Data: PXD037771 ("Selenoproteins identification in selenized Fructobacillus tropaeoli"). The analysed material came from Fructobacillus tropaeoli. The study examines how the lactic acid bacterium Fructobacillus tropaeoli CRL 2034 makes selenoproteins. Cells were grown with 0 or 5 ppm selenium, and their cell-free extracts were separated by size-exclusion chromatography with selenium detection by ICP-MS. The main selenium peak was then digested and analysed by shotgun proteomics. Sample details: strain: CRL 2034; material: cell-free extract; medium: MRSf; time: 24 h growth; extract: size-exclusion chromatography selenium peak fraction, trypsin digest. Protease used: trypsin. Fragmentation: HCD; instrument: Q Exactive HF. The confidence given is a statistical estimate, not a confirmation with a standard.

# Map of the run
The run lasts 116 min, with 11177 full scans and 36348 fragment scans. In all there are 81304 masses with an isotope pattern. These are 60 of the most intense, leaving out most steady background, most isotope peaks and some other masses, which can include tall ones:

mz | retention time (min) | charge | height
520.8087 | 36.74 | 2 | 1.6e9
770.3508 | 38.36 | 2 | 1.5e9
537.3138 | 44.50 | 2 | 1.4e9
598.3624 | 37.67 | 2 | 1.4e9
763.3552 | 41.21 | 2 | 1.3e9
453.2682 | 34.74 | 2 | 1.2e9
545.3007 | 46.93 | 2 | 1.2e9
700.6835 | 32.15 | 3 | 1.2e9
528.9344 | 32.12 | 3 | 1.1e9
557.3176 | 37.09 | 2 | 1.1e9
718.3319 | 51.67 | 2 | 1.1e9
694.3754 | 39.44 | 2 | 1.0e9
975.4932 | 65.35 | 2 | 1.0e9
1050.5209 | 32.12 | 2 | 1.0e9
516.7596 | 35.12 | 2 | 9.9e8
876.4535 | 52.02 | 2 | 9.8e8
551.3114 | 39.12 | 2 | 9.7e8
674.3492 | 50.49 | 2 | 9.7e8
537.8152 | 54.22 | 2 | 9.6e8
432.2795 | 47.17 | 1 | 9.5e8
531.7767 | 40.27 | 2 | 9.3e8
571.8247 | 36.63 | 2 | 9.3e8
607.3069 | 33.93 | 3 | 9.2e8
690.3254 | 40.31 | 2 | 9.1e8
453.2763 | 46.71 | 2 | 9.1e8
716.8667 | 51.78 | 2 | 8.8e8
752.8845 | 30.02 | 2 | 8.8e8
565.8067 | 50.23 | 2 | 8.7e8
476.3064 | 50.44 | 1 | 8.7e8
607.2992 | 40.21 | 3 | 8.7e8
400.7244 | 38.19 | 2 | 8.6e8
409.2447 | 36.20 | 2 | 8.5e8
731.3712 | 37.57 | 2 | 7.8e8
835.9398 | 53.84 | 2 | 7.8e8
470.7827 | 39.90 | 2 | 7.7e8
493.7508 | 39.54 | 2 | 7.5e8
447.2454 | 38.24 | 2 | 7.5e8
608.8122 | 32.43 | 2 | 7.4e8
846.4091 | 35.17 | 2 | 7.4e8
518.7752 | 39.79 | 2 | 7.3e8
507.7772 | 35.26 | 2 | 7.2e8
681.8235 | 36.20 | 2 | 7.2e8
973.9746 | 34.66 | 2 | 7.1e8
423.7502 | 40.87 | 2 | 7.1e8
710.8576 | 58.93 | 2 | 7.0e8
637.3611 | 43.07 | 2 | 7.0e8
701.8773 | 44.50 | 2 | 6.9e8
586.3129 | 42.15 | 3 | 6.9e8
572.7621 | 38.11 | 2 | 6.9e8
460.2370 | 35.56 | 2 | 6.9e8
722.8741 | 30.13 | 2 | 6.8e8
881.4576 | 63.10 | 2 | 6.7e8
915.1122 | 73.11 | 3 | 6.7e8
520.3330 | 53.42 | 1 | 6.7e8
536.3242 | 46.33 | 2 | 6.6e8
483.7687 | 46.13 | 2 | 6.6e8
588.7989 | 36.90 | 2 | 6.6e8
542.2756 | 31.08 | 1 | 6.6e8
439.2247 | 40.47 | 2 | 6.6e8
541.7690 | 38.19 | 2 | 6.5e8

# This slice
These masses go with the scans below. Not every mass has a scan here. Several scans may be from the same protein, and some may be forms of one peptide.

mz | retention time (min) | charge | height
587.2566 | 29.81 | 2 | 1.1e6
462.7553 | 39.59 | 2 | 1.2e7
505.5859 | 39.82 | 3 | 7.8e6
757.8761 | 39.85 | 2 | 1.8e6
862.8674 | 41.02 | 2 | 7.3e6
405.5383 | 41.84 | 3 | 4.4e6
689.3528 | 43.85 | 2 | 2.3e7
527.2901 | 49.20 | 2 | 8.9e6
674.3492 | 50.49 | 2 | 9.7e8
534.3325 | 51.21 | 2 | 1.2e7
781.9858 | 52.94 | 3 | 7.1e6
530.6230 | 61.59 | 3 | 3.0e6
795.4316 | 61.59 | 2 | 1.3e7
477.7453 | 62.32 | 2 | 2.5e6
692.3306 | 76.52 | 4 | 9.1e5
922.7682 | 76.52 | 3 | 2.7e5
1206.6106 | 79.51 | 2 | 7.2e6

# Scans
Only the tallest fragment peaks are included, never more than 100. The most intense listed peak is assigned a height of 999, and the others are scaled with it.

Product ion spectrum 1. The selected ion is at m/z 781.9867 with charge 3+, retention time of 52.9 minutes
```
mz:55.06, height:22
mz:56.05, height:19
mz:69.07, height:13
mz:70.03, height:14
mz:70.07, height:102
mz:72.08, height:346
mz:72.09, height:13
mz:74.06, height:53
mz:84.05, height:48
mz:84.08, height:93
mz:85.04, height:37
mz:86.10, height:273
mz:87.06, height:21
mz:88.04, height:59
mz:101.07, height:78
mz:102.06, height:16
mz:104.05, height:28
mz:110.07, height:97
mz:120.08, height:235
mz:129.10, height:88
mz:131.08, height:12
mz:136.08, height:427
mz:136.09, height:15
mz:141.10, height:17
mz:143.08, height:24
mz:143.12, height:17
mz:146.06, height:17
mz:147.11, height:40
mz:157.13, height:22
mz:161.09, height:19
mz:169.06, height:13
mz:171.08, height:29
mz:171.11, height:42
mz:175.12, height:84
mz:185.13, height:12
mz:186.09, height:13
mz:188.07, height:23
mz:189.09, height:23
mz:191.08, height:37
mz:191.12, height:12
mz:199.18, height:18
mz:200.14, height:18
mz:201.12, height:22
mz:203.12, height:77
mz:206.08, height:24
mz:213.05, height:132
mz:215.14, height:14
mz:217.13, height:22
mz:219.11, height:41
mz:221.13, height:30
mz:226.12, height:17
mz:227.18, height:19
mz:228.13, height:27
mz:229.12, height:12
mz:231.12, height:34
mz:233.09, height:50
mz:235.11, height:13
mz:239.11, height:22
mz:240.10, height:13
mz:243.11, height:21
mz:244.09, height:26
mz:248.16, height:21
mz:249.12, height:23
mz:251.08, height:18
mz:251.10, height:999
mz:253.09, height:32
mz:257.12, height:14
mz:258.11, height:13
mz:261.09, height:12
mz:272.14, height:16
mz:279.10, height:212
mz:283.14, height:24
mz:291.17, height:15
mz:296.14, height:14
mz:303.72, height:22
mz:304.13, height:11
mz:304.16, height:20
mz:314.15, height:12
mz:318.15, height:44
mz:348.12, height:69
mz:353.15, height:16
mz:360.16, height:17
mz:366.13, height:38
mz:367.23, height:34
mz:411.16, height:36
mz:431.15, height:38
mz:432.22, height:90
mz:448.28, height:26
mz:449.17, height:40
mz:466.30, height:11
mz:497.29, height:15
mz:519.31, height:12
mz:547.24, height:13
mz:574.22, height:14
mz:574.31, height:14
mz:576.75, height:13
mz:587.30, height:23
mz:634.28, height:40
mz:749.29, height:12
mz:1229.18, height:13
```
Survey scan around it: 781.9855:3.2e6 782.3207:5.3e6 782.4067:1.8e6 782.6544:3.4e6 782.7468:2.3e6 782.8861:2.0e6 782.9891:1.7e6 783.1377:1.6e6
Candidate: DYSTFYGTHDFFNDSDQER, fairly high
Interpreted peaks:
74.06 Imm-T
84.05 Imm-E-H2O
87.06 Imm-N
88.04 a1
101.07 Imm-Q
102.06 Imm-E
110.07 Imm-H
120.08 Imm-F
136.08 Imm-Y
161.09 internal-ST-CO
171.08 internal-ST-H2O
175.12 y1
189.09 internal-ST
221.13 internal-TF-CO
239.11 internal-TH
240.10 internal-QE-H2O
244.09 internal-DQ
249.12 internal-TF
251.10 a2
253.09 internal-HD
258.11 internal-QE
261.09 b2-H2O
279.10 b2
296.14 internal-GTH
304.16 y2
348.12 b3-H2O
366.13 b3
411.16 internal-GTHD
432.22 y3
449.17 b4-H2O
547.24 y4
634.28 y5

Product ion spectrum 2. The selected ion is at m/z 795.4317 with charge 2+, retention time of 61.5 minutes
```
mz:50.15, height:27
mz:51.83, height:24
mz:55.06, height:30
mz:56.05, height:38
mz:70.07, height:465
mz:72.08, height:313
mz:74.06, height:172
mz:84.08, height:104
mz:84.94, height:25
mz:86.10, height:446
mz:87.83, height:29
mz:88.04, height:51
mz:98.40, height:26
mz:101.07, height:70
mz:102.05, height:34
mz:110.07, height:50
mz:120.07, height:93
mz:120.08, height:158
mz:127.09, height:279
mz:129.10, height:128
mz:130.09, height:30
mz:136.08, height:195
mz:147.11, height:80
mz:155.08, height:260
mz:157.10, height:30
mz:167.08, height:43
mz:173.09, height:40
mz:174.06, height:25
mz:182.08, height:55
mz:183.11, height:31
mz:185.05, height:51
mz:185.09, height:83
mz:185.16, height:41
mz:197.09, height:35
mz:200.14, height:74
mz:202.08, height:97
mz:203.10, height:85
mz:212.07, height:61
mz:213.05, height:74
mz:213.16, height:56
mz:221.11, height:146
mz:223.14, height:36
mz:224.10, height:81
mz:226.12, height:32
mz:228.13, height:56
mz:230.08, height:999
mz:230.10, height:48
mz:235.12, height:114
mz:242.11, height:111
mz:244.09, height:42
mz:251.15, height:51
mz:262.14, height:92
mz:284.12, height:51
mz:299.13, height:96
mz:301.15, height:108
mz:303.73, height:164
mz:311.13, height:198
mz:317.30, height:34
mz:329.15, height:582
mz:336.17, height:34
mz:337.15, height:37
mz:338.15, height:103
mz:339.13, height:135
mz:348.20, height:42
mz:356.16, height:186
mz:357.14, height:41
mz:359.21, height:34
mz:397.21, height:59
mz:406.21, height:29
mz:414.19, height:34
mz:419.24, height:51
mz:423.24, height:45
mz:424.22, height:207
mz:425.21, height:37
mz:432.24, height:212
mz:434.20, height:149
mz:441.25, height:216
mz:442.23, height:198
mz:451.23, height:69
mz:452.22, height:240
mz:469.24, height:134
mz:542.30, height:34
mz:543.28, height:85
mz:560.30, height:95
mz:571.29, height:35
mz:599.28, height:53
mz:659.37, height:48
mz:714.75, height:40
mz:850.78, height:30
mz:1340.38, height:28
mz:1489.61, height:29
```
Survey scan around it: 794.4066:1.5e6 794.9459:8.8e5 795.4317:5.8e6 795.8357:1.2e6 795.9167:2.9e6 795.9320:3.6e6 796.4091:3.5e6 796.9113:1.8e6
Candidate: GPSNIFLTTVQGLDK, high
Interpreted peaks:
70.07 Imm-P
72.08 Imm-V
74.06 Imm-T
84.08 Imm-K-NH3
86.10 Imm-L/I
88.04 Imm-D
101.07 Imm-Q
120.08 Imm-F
127.09 a2
129.10 y1-H2O
130.09 y1-NH3
147.11 y1
155.08 b2
224.10 b3-H2O
242.11 b3
262.14 y2
299.13 internal-PSN
338.15 b4-H2O
339.13 b4-NH3
356.16 b4
432.24 y4
441.25 a5
451.23 b5-H2O
452.22 b5-NH3
469.24 b5
542.30 y5-H2O
543.28 y5-NH3
560.30 y5
599.28 b6-NH3
659.37 y6

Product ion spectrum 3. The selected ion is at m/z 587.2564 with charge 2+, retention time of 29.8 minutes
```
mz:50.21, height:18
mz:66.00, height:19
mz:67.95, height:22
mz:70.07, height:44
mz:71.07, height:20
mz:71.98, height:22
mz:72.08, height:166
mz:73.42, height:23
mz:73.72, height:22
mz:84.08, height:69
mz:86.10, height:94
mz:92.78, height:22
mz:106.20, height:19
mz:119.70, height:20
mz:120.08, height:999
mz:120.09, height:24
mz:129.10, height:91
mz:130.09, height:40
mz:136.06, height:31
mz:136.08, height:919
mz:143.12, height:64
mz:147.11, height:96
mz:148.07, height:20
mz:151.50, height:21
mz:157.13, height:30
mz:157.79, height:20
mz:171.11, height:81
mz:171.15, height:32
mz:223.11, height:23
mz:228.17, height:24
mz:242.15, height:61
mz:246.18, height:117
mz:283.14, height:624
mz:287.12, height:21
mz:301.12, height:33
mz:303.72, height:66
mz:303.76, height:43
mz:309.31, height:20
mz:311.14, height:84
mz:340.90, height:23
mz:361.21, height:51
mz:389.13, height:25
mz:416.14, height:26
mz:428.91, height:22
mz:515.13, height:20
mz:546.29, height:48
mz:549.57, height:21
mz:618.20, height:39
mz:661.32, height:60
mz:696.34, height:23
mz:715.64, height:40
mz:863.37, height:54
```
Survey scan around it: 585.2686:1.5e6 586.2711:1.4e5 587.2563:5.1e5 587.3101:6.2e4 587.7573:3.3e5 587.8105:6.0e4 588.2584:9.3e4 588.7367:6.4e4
Candidate: FYSDDANDVK, fairly high
Interpreted peaks:
72.08 Imm-V
84.08 Imm-K-NH3
120.08 Imm-F
129.10 y1-H2O
130.09 y1-NH3
136.08 Imm-Y
147.11 y1
228.17 y2-H2O
246.18 y2
283.14 a2
301.12 internal-DAN
311.14 b2
361.21 y3
416.14 internal-DDAN
546.29 y5
661.32 y6
863.37 y8

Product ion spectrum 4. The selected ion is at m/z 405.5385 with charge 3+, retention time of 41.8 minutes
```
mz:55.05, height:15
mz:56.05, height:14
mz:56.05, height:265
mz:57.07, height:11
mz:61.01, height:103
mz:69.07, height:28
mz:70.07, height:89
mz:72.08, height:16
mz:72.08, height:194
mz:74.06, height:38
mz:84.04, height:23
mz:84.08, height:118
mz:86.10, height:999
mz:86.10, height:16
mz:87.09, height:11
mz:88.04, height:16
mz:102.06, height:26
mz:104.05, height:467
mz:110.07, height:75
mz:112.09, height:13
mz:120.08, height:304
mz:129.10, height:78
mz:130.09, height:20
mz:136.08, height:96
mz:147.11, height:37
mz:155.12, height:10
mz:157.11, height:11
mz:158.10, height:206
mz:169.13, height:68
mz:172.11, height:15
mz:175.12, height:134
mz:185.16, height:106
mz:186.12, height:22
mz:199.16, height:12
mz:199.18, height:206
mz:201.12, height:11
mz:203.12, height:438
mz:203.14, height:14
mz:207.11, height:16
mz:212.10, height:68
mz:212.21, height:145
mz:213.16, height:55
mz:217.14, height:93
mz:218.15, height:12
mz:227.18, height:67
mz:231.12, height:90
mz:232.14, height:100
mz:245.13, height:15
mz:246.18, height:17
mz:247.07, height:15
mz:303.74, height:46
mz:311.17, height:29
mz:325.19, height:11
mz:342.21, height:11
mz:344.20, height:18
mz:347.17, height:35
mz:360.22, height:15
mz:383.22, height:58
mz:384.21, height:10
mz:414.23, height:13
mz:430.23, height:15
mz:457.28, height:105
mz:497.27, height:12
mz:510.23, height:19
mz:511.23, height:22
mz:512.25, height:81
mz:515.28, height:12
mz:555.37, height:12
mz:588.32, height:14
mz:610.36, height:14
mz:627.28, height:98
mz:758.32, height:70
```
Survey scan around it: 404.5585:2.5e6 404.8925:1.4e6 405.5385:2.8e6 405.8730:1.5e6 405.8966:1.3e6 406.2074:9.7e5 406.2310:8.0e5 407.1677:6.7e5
Candidate: MVILMDEAHR, high
Interpreted peaks:
72.08 Imm-V
84.04 Imm-E-H2O
86.10 Imm-L/I
88.04 Imm-D
102.06 Imm-E
104.05 Imm-M
110.07 Imm-H
112.09 Imm-R-NH3
157.11 y1-H2O
175.12 y1
185.16 internal-VI-CO
199.18 internal-IL-CO
203.12 a2
213.16 internal-VI
217.14 internal-LM-CO
227.18 internal-IL
231.12 b2
245.13 internal-LM
247.07 internal-MD
344.20 b3
383.22 y3
457.28 b4
512.25 y4
588.32 b5
627.28 y5
758.32 y6

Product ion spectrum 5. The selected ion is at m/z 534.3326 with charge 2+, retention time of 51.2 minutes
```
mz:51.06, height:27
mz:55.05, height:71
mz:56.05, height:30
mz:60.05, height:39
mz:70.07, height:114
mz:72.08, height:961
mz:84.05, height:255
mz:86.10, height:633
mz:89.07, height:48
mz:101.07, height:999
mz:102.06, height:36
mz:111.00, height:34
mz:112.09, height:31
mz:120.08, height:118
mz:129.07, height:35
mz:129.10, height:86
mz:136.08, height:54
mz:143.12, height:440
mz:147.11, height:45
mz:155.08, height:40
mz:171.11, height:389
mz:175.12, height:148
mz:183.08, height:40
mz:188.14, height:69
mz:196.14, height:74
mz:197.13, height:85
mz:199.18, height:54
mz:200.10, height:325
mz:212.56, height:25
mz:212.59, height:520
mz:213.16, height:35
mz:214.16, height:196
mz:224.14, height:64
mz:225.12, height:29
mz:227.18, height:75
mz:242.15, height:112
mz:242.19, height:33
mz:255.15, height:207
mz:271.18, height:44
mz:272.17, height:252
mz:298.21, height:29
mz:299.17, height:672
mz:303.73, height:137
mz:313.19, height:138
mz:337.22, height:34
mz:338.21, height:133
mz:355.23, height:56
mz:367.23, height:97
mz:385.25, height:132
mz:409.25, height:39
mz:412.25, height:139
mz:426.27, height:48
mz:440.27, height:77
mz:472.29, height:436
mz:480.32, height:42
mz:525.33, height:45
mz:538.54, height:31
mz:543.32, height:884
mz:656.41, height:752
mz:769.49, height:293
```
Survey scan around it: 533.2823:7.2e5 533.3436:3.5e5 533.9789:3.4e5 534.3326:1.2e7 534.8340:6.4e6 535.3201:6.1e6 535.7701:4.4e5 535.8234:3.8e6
Candidate: VAQLLASLPR, high
Interpreted peaks:
60.05 Imm-S
70.07 Imm-P
72.08 Imm-V
84.05 Imm-Q-NH3
86.10 Imm-L/I
101.07 Imm-Q
112.09 Imm-R-NH3
143.12 a2
171.11 b2
175.12 y1
199.18 internal-LL-CO
200.10 internal-AQ
214.16 internal-QL-CO
227.18 internal-LL
242.15 internal-QL
255.15 y2-NH3
271.18 a3
272.17 y2
298.21 internal-LLA
299.17 b3
313.19 internal-AQL
355.23 internal-QLL
385.25 y3
412.25 b4
426.27 internal-AQLL
440.27 y8-H2O 2+
472.29 y4
525.33 precursor-H2O 2+
543.32 y5
656.41 y6
769.49 y7

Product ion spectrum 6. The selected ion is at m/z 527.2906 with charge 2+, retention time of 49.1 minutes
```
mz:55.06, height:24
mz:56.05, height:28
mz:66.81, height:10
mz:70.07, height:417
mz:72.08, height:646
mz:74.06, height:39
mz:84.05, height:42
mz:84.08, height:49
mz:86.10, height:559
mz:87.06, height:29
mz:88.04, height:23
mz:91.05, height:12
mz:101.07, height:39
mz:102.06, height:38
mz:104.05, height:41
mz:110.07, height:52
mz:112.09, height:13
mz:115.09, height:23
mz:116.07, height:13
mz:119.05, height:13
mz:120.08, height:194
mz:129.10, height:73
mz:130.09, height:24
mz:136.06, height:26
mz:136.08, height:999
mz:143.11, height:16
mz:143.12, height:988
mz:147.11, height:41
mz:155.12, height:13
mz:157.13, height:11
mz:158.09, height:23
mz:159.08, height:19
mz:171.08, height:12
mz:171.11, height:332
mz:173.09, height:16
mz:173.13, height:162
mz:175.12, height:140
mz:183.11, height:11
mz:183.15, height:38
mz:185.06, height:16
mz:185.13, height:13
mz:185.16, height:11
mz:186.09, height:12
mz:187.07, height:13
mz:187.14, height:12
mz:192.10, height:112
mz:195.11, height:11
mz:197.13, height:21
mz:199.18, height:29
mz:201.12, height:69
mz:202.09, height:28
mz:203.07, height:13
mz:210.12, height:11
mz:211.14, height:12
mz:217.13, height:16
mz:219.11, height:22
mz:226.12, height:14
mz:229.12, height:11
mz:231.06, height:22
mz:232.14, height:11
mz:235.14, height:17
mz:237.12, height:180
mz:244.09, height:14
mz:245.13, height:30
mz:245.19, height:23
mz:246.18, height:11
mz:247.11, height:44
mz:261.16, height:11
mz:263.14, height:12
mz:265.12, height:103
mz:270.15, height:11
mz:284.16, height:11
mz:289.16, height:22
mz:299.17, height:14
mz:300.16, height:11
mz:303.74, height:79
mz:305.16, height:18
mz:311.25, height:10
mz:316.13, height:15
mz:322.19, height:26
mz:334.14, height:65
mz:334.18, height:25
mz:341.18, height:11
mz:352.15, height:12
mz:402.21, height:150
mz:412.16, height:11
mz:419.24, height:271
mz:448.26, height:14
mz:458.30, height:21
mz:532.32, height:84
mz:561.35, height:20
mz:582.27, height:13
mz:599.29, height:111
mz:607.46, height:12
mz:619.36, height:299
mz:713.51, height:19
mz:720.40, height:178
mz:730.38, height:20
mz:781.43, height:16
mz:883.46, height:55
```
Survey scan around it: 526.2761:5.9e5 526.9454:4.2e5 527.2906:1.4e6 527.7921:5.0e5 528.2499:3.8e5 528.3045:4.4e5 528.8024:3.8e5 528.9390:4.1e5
Candidate: AVYTSLPFR, high
Interpreted peaks:
70.07 Imm-P
72.08 Imm-V
74.06 Imm-T
86.10 Imm-L/I
112.09 Imm-R-NH3
120.08 Imm-F
136.08 Imm-Y
143.12 a2
158.09 y1-NH3
171.11 b2
173.13 internal-SL-CO
175.12 y1
183.11 internal-SL-H2O
183.15 internal-LP-CO
201.12 internal-SL
211.14 internal-LP
217.13 internal-PF-CO
235.14 internal-VY-CO
237.12 internal-YT-CO
245.13 internal-PF
247.11 internal-YT-H2O
263.14 internal-VY
265.12 internal-YT
305.16 y2-NH3
322.19 y2
334.14 internal-YTS-H2O
334.18 b3
352.15 internal-YTS
402.21 y3-NH3
419.24 y3
532.32 y4
619.36 y5
720.40 y6
883.46 y7

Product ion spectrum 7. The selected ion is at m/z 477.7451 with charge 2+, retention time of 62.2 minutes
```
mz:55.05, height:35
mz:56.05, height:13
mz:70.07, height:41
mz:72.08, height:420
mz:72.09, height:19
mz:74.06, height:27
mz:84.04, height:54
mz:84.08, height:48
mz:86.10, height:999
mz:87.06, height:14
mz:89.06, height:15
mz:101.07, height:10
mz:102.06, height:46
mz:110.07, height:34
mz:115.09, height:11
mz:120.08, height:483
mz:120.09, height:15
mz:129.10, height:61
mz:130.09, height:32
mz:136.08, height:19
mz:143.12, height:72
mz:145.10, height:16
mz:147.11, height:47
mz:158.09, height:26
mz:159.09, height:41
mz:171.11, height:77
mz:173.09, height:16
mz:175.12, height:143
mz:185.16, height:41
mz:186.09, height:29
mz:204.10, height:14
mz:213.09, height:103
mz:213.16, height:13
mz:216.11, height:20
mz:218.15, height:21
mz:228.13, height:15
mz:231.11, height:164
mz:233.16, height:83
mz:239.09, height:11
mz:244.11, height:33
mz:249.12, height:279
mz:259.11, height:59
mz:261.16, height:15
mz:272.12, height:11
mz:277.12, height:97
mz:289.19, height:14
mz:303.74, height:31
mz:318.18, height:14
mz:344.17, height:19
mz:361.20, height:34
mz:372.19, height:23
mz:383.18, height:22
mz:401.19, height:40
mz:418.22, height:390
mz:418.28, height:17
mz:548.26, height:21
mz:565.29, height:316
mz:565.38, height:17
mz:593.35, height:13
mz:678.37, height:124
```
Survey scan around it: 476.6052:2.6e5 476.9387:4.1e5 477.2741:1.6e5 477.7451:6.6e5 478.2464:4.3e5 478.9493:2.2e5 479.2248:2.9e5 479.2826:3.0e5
Candidate: EFLFGWR, high
Interpreted peaks:
84.04 Imm-E-H2O
86.10 Imm-L/I
102.06 a1
120.08 Imm-F
158.09 y1-NH3
159.09 Imm-W
175.12 y1
216.11 internal-GW-CO
233.16 internal-FL-CO
244.11 internal-GW
249.12 a2
259.11 b2-H2O
261.16 internal-FL
277.12 b2
318.18 internal-LFG
344.17 y2-NH3
361.20 y2
372.19 b3-H2O
401.19 y3-NH3
418.22 y3
548.26 y4-NH3
565.29 y4
678.37 y5

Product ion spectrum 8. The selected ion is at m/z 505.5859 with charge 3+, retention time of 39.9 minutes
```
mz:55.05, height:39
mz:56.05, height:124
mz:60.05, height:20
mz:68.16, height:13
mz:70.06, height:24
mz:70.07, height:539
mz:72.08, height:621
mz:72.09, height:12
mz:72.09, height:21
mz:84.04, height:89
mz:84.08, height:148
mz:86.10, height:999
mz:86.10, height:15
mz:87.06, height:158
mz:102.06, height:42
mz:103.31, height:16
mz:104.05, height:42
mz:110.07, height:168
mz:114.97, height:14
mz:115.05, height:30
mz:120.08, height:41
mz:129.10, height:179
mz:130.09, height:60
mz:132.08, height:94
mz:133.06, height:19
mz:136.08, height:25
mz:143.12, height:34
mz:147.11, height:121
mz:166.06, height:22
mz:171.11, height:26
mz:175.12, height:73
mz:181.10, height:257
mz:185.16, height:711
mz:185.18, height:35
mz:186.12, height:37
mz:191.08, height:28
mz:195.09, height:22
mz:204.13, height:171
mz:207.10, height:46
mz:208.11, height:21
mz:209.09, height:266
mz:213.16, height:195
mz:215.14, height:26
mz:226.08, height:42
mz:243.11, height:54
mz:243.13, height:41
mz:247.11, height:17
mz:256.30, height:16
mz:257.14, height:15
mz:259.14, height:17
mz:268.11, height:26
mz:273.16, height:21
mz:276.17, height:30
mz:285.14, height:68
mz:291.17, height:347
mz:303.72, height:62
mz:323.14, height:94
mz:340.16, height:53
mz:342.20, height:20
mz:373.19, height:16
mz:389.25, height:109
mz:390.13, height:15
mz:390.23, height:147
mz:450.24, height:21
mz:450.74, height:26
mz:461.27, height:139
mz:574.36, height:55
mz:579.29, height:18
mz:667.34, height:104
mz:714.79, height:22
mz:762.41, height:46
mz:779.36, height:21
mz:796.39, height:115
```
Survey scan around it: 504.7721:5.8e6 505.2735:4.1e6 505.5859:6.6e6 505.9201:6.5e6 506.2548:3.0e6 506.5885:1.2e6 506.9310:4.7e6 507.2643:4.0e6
Candidate: EPNQFHGMLAVSGK, high
Interpreted peaks:
60.05 Imm-S
70.07 Imm-P
72.08 Imm-V
84.04 Imm-E-H2O
84.08 Imm-K-NH3
86.10 Imm-L/I
87.06 Imm-N
102.06 a1
104.05 Imm-M
110.07 Imm-H
120.08 Imm-F
129.10 y1-H2O
130.09 y1-NH3
143.12 internal-AV-CO
147.11 y1
171.11 internal-AV
186.12 y2-H2O
195.09 internal-HG
204.13 y2
209.09 b2-H2O
243.11 internal-NQ
257.14 internal-FH-CO
273.16 y3-H2O
285.14 internal-FH
291.17 y3
323.14 b3-H2O
340.16 internal-PNQ
373.19 internal-GMLA
390.23 y4
450.24 y9 2+
461.27 y5
574.36 y6
579.29 y11-NH3 2+
762.41 y8
Looks chimeric with: VIEYDLTR (2+, m/z 504.77): y1 175.12, b2 213.16, y2 276.17, b3 342.20, y3 389.25, y5 667.34, y6 796.39

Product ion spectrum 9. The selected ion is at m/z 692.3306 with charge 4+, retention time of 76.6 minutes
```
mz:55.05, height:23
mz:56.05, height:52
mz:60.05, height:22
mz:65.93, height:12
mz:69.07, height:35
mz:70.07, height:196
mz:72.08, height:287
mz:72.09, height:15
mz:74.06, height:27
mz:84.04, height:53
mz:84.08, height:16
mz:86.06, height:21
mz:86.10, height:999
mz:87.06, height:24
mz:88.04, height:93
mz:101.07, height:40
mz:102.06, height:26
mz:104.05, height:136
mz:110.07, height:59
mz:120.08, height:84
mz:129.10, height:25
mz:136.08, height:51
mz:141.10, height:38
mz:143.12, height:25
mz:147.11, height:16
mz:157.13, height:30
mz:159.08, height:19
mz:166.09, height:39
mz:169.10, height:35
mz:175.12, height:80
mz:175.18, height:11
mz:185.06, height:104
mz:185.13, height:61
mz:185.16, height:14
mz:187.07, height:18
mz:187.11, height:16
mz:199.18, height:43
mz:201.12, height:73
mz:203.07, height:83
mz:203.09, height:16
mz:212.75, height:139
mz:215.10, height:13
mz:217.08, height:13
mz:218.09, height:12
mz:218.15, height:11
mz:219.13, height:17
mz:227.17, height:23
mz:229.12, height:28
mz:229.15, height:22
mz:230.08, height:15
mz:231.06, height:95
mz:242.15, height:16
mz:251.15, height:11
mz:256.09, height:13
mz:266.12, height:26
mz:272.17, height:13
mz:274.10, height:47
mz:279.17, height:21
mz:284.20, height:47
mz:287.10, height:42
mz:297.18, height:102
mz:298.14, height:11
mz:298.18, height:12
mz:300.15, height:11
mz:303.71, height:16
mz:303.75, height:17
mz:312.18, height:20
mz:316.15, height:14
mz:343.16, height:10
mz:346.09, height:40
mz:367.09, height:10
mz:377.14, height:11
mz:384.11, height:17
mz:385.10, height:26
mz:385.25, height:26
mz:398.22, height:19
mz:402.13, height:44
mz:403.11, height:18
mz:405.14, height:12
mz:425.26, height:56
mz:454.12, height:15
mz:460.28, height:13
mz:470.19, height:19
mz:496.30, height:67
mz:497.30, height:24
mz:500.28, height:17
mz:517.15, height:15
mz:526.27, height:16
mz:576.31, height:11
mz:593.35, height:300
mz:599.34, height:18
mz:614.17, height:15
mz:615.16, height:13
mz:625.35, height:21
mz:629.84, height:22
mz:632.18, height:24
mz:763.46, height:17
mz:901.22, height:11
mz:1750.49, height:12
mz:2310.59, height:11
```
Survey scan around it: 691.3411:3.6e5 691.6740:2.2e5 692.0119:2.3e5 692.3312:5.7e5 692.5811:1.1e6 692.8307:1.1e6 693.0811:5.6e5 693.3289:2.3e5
Candidate: DDDGNDISDAMVFIHQVMGIPALHR, high
Interpreted peaks:
60.05 Imm-S
70.07 Imm-P
72.08 Imm-V
84.04 Imm-Q-NH3
86.10 Imm-L/I
87.06 Imm-N
88.04 a1
101.07 Imm-Q
104.05 Imm-M
110.07 Imm-H
120.08 Imm-F
141.10 internal-PA-CO
157.13 internal-AL-CO
159.08 internal-DA-CO
169.10 internal-PA
175.12 y1
185.13 internal-AL
187.07 internal-DA
201.12 internal-IS
203.07 a2
203.09 internal-AM
229.12 internal-DI
230.08 internal-ND
231.06 b2
251.15 internal-IH
256.09 internal-SDA-H2O
266.12 internal-HQ
274.10 internal-SDA
287.10 internal-DGN
297.18 y5 2+
298.14 internal-DIS-H2O
312.18 y2
316.15 internal-DIS
343.16 internal-NDI
346.09 b3
385.10 b4-H2O
398.22 internal-FIH
402.13 internal-DDGN
403.11 b4
405.14 internal-SDAM
425.26 y3
496.30 y4
517.15 b5
593.35 y5
614.17 b6-H2O
615.16 b6-NH3
629.84 y11 2+
632.18 b6
763.46 y7

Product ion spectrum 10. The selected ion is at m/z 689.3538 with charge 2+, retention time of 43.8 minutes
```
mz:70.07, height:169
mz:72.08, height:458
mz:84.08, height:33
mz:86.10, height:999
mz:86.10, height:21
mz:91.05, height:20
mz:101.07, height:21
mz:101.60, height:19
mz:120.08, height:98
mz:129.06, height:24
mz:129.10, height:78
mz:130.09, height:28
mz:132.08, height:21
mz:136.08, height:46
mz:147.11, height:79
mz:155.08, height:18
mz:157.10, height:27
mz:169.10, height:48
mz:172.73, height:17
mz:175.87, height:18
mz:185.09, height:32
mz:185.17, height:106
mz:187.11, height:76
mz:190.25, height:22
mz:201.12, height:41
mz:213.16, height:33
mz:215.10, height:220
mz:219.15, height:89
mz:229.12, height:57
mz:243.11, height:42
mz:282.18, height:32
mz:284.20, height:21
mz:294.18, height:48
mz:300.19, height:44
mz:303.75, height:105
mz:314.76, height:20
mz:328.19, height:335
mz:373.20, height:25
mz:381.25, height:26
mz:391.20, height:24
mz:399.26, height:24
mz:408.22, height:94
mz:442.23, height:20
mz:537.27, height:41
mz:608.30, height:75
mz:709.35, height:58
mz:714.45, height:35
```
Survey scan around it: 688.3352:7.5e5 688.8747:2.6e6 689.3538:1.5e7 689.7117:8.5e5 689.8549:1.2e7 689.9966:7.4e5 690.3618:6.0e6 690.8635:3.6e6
Candidate: VDLVNQTAENFK, high
Interpreted peaks:
72.08 Imm-V
84.08 Imm-K-NH3
86.10 Imm-L/I
101.07 Imm-Q
120.08 Imm-F
129.10 y1-H2O
130.09 y1-NH3
147.11 y1
185.17 internal-LV-CO
187.11 a2
201.12 internal-DL-CO
213.16 internal-LV
215.10 b2
229.12 internal-DL
243.11 internal-NQ
294.18 y2
300.19 a3
328.19 b3
391.20 y3-NH3
408.22 y3
442.23 internal-DLVN
537.27 y4
608.30 y5
709.35 y6

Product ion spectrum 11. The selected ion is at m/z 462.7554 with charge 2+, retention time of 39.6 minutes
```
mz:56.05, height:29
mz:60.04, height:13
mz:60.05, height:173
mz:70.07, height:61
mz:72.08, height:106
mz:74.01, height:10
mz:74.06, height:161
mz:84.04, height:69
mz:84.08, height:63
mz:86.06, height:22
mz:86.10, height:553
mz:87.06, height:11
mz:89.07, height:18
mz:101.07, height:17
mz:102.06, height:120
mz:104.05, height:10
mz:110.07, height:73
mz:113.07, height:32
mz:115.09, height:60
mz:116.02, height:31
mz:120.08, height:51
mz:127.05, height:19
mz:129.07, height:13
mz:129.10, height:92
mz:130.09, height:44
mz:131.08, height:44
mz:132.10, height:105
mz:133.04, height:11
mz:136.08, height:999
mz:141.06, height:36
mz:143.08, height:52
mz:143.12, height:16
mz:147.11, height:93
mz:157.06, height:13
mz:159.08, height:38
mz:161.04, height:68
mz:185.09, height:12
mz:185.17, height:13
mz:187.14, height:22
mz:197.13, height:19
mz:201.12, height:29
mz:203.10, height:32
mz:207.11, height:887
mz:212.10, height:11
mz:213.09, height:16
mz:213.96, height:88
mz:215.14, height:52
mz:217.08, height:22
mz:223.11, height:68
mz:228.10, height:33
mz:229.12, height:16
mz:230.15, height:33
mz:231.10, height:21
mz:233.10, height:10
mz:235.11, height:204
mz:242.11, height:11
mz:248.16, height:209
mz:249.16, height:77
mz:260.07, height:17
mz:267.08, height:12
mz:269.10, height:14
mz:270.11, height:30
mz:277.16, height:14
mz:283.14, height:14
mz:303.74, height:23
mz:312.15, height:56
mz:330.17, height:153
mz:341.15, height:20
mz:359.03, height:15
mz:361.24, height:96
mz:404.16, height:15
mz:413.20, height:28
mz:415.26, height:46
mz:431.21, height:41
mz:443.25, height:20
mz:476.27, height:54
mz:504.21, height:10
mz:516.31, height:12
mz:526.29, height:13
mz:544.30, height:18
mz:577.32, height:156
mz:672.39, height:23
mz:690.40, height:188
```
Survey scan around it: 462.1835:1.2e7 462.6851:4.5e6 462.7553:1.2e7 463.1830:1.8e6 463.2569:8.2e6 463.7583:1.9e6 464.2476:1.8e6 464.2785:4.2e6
Candidate: AYLTDITK, high
Interpreted peaks:
74.06 Imm-T
84.08 Imm-K-NH3
86.10 Imm-L/I
129.10 y1-H2O
130.09 y1-NH3
136.08 Imm-Y
147.11 y1
187.14 internal-LT-CO
197.13 internal-LT-H2O
201.12 internal-DI-CO
207.11 a2
215.14 internal-LT
217.08 internal-TD
229.12 internal-DI
230.15 y2-H2O
235.11 b2
248.16 y2
249.16 internal-YL-CO
277.16 internal-YL
312.15 internal-LTD-H2O
330.17 internal-LTD
361.24 y3
431.21 internal-TDIT
443.25 internal-LTDI
476.27 y4
577.32 y5
672.39 y6-H2O
690.40 y6

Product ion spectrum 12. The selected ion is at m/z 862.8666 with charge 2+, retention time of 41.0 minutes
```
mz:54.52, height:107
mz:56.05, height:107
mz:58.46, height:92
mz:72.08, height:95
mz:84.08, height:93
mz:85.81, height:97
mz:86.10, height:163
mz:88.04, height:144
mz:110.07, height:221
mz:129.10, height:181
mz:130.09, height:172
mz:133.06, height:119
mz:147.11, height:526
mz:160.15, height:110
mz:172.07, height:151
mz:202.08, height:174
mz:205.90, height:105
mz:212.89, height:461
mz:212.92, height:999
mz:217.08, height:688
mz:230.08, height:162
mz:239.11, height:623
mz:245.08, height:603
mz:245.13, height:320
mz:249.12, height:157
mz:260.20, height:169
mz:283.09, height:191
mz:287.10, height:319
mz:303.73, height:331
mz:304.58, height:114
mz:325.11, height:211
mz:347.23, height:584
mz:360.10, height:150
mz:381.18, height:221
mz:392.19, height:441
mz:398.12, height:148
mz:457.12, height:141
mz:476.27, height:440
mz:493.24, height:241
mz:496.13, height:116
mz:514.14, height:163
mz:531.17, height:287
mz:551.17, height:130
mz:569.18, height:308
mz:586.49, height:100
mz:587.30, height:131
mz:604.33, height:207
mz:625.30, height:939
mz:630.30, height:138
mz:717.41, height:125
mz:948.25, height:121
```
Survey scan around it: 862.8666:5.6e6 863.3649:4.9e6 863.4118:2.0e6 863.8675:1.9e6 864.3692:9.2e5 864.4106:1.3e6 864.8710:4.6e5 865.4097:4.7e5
Candidate: DEDNGMGSSDLQESLK, high
Interpreted peaks:
84.08 Imm-K-NH3
86.10 Imm-L/I
88.04 a1
129.10 y1-H2O
130.09 y1-NH3
147.11 y1
217.08 a2
245.08 b2
260.20 y2
287.10 internal-DNG
347.23 y3
360.10 b3
457.12 b4-NH3
476.27 y4
514.14 b5-NH3
531.17 b5
587.30 y5-NH3
604.33 y5
717.41 y6

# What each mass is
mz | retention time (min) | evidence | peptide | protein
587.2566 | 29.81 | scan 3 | FYSDDANDVK | Type I restriction enzyme endonuclease subunit (A0ABM9MXR0)
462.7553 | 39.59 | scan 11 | AYLTDITK | Type I restriction enzyme endonuclease subunit (A0ABM9MXR0)
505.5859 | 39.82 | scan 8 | EPNQFHGMLAVSGK | Type I restriction enzyme endonuclease subunit (A0ABM9MXR0)
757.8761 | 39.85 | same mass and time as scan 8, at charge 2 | EPNQFHGMLAVSGK | Type I restriction enzyme endonuclease subunit (A0ABM9MXR0)
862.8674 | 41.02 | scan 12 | DEDNGMGSSDLQESLK | Type I restriction enzyme endonuclease subunit (A0ABM9MXR0)
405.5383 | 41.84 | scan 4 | MVILMDEAHR | Type I restriction enzyme endonuclease subunit (A0ABM9MXR0)
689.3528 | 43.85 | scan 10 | VDLVNQTAENFK | Type I restriction enzyme endonuclease subunit (A0ABM9MXR0)
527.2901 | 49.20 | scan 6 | AVYTSLPFR | Type I restriction enzyme endonuclease subunit (A0ABM9MXR0)
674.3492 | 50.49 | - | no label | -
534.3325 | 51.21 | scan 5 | VAQLLASLPR | Type I restriction enzyme endonuclease subunit (A0ABM9MXR0)
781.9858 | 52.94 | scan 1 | DYSTFYGTHDFFNDSDQER | Type I restriction enzyme endonuclease subunit (A0ABM9MXR0)
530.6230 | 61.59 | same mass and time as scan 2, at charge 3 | GPSNIFLTTVQGLDK | Type I restriction enzyme endonuclease subunit (A0ABM9MXR0)
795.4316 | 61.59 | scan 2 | GPSNIFLTTVQGLDK | Type I restriction enzyme endonuclease subunit (A0ABM9MXR0)
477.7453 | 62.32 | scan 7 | EFLFGWR | Type I restriction enzyme endonuclease subunit (A0ABM9MXR0)
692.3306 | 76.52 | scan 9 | DDDGNDISDAMVFIHQVMGIPALHR | Type I restriction enzyme endonuclease subunit (A0ABM9MXR0)
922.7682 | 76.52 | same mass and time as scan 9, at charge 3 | DDDGNDISDAMVFIHQVMGIPALHR | Type I restriction enzyme endonuclease subunit (A0ABM9MXR0)
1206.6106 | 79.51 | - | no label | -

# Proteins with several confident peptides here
- Scans 1, 2, 3, 4, 5, 6, 7, 8, 9, 10, 11 and 12: 12 peptides of Type I restriction enzyme endonuclease subunit (R53137_KAKDMLNK_01138, A0ABM9MXR0). These scans cover residues 209-240, 304-313, 324-335, 363-377, 389-398, 426-435, 492-500, 525-538, 564-579 and 584-610 of its 1004 residues.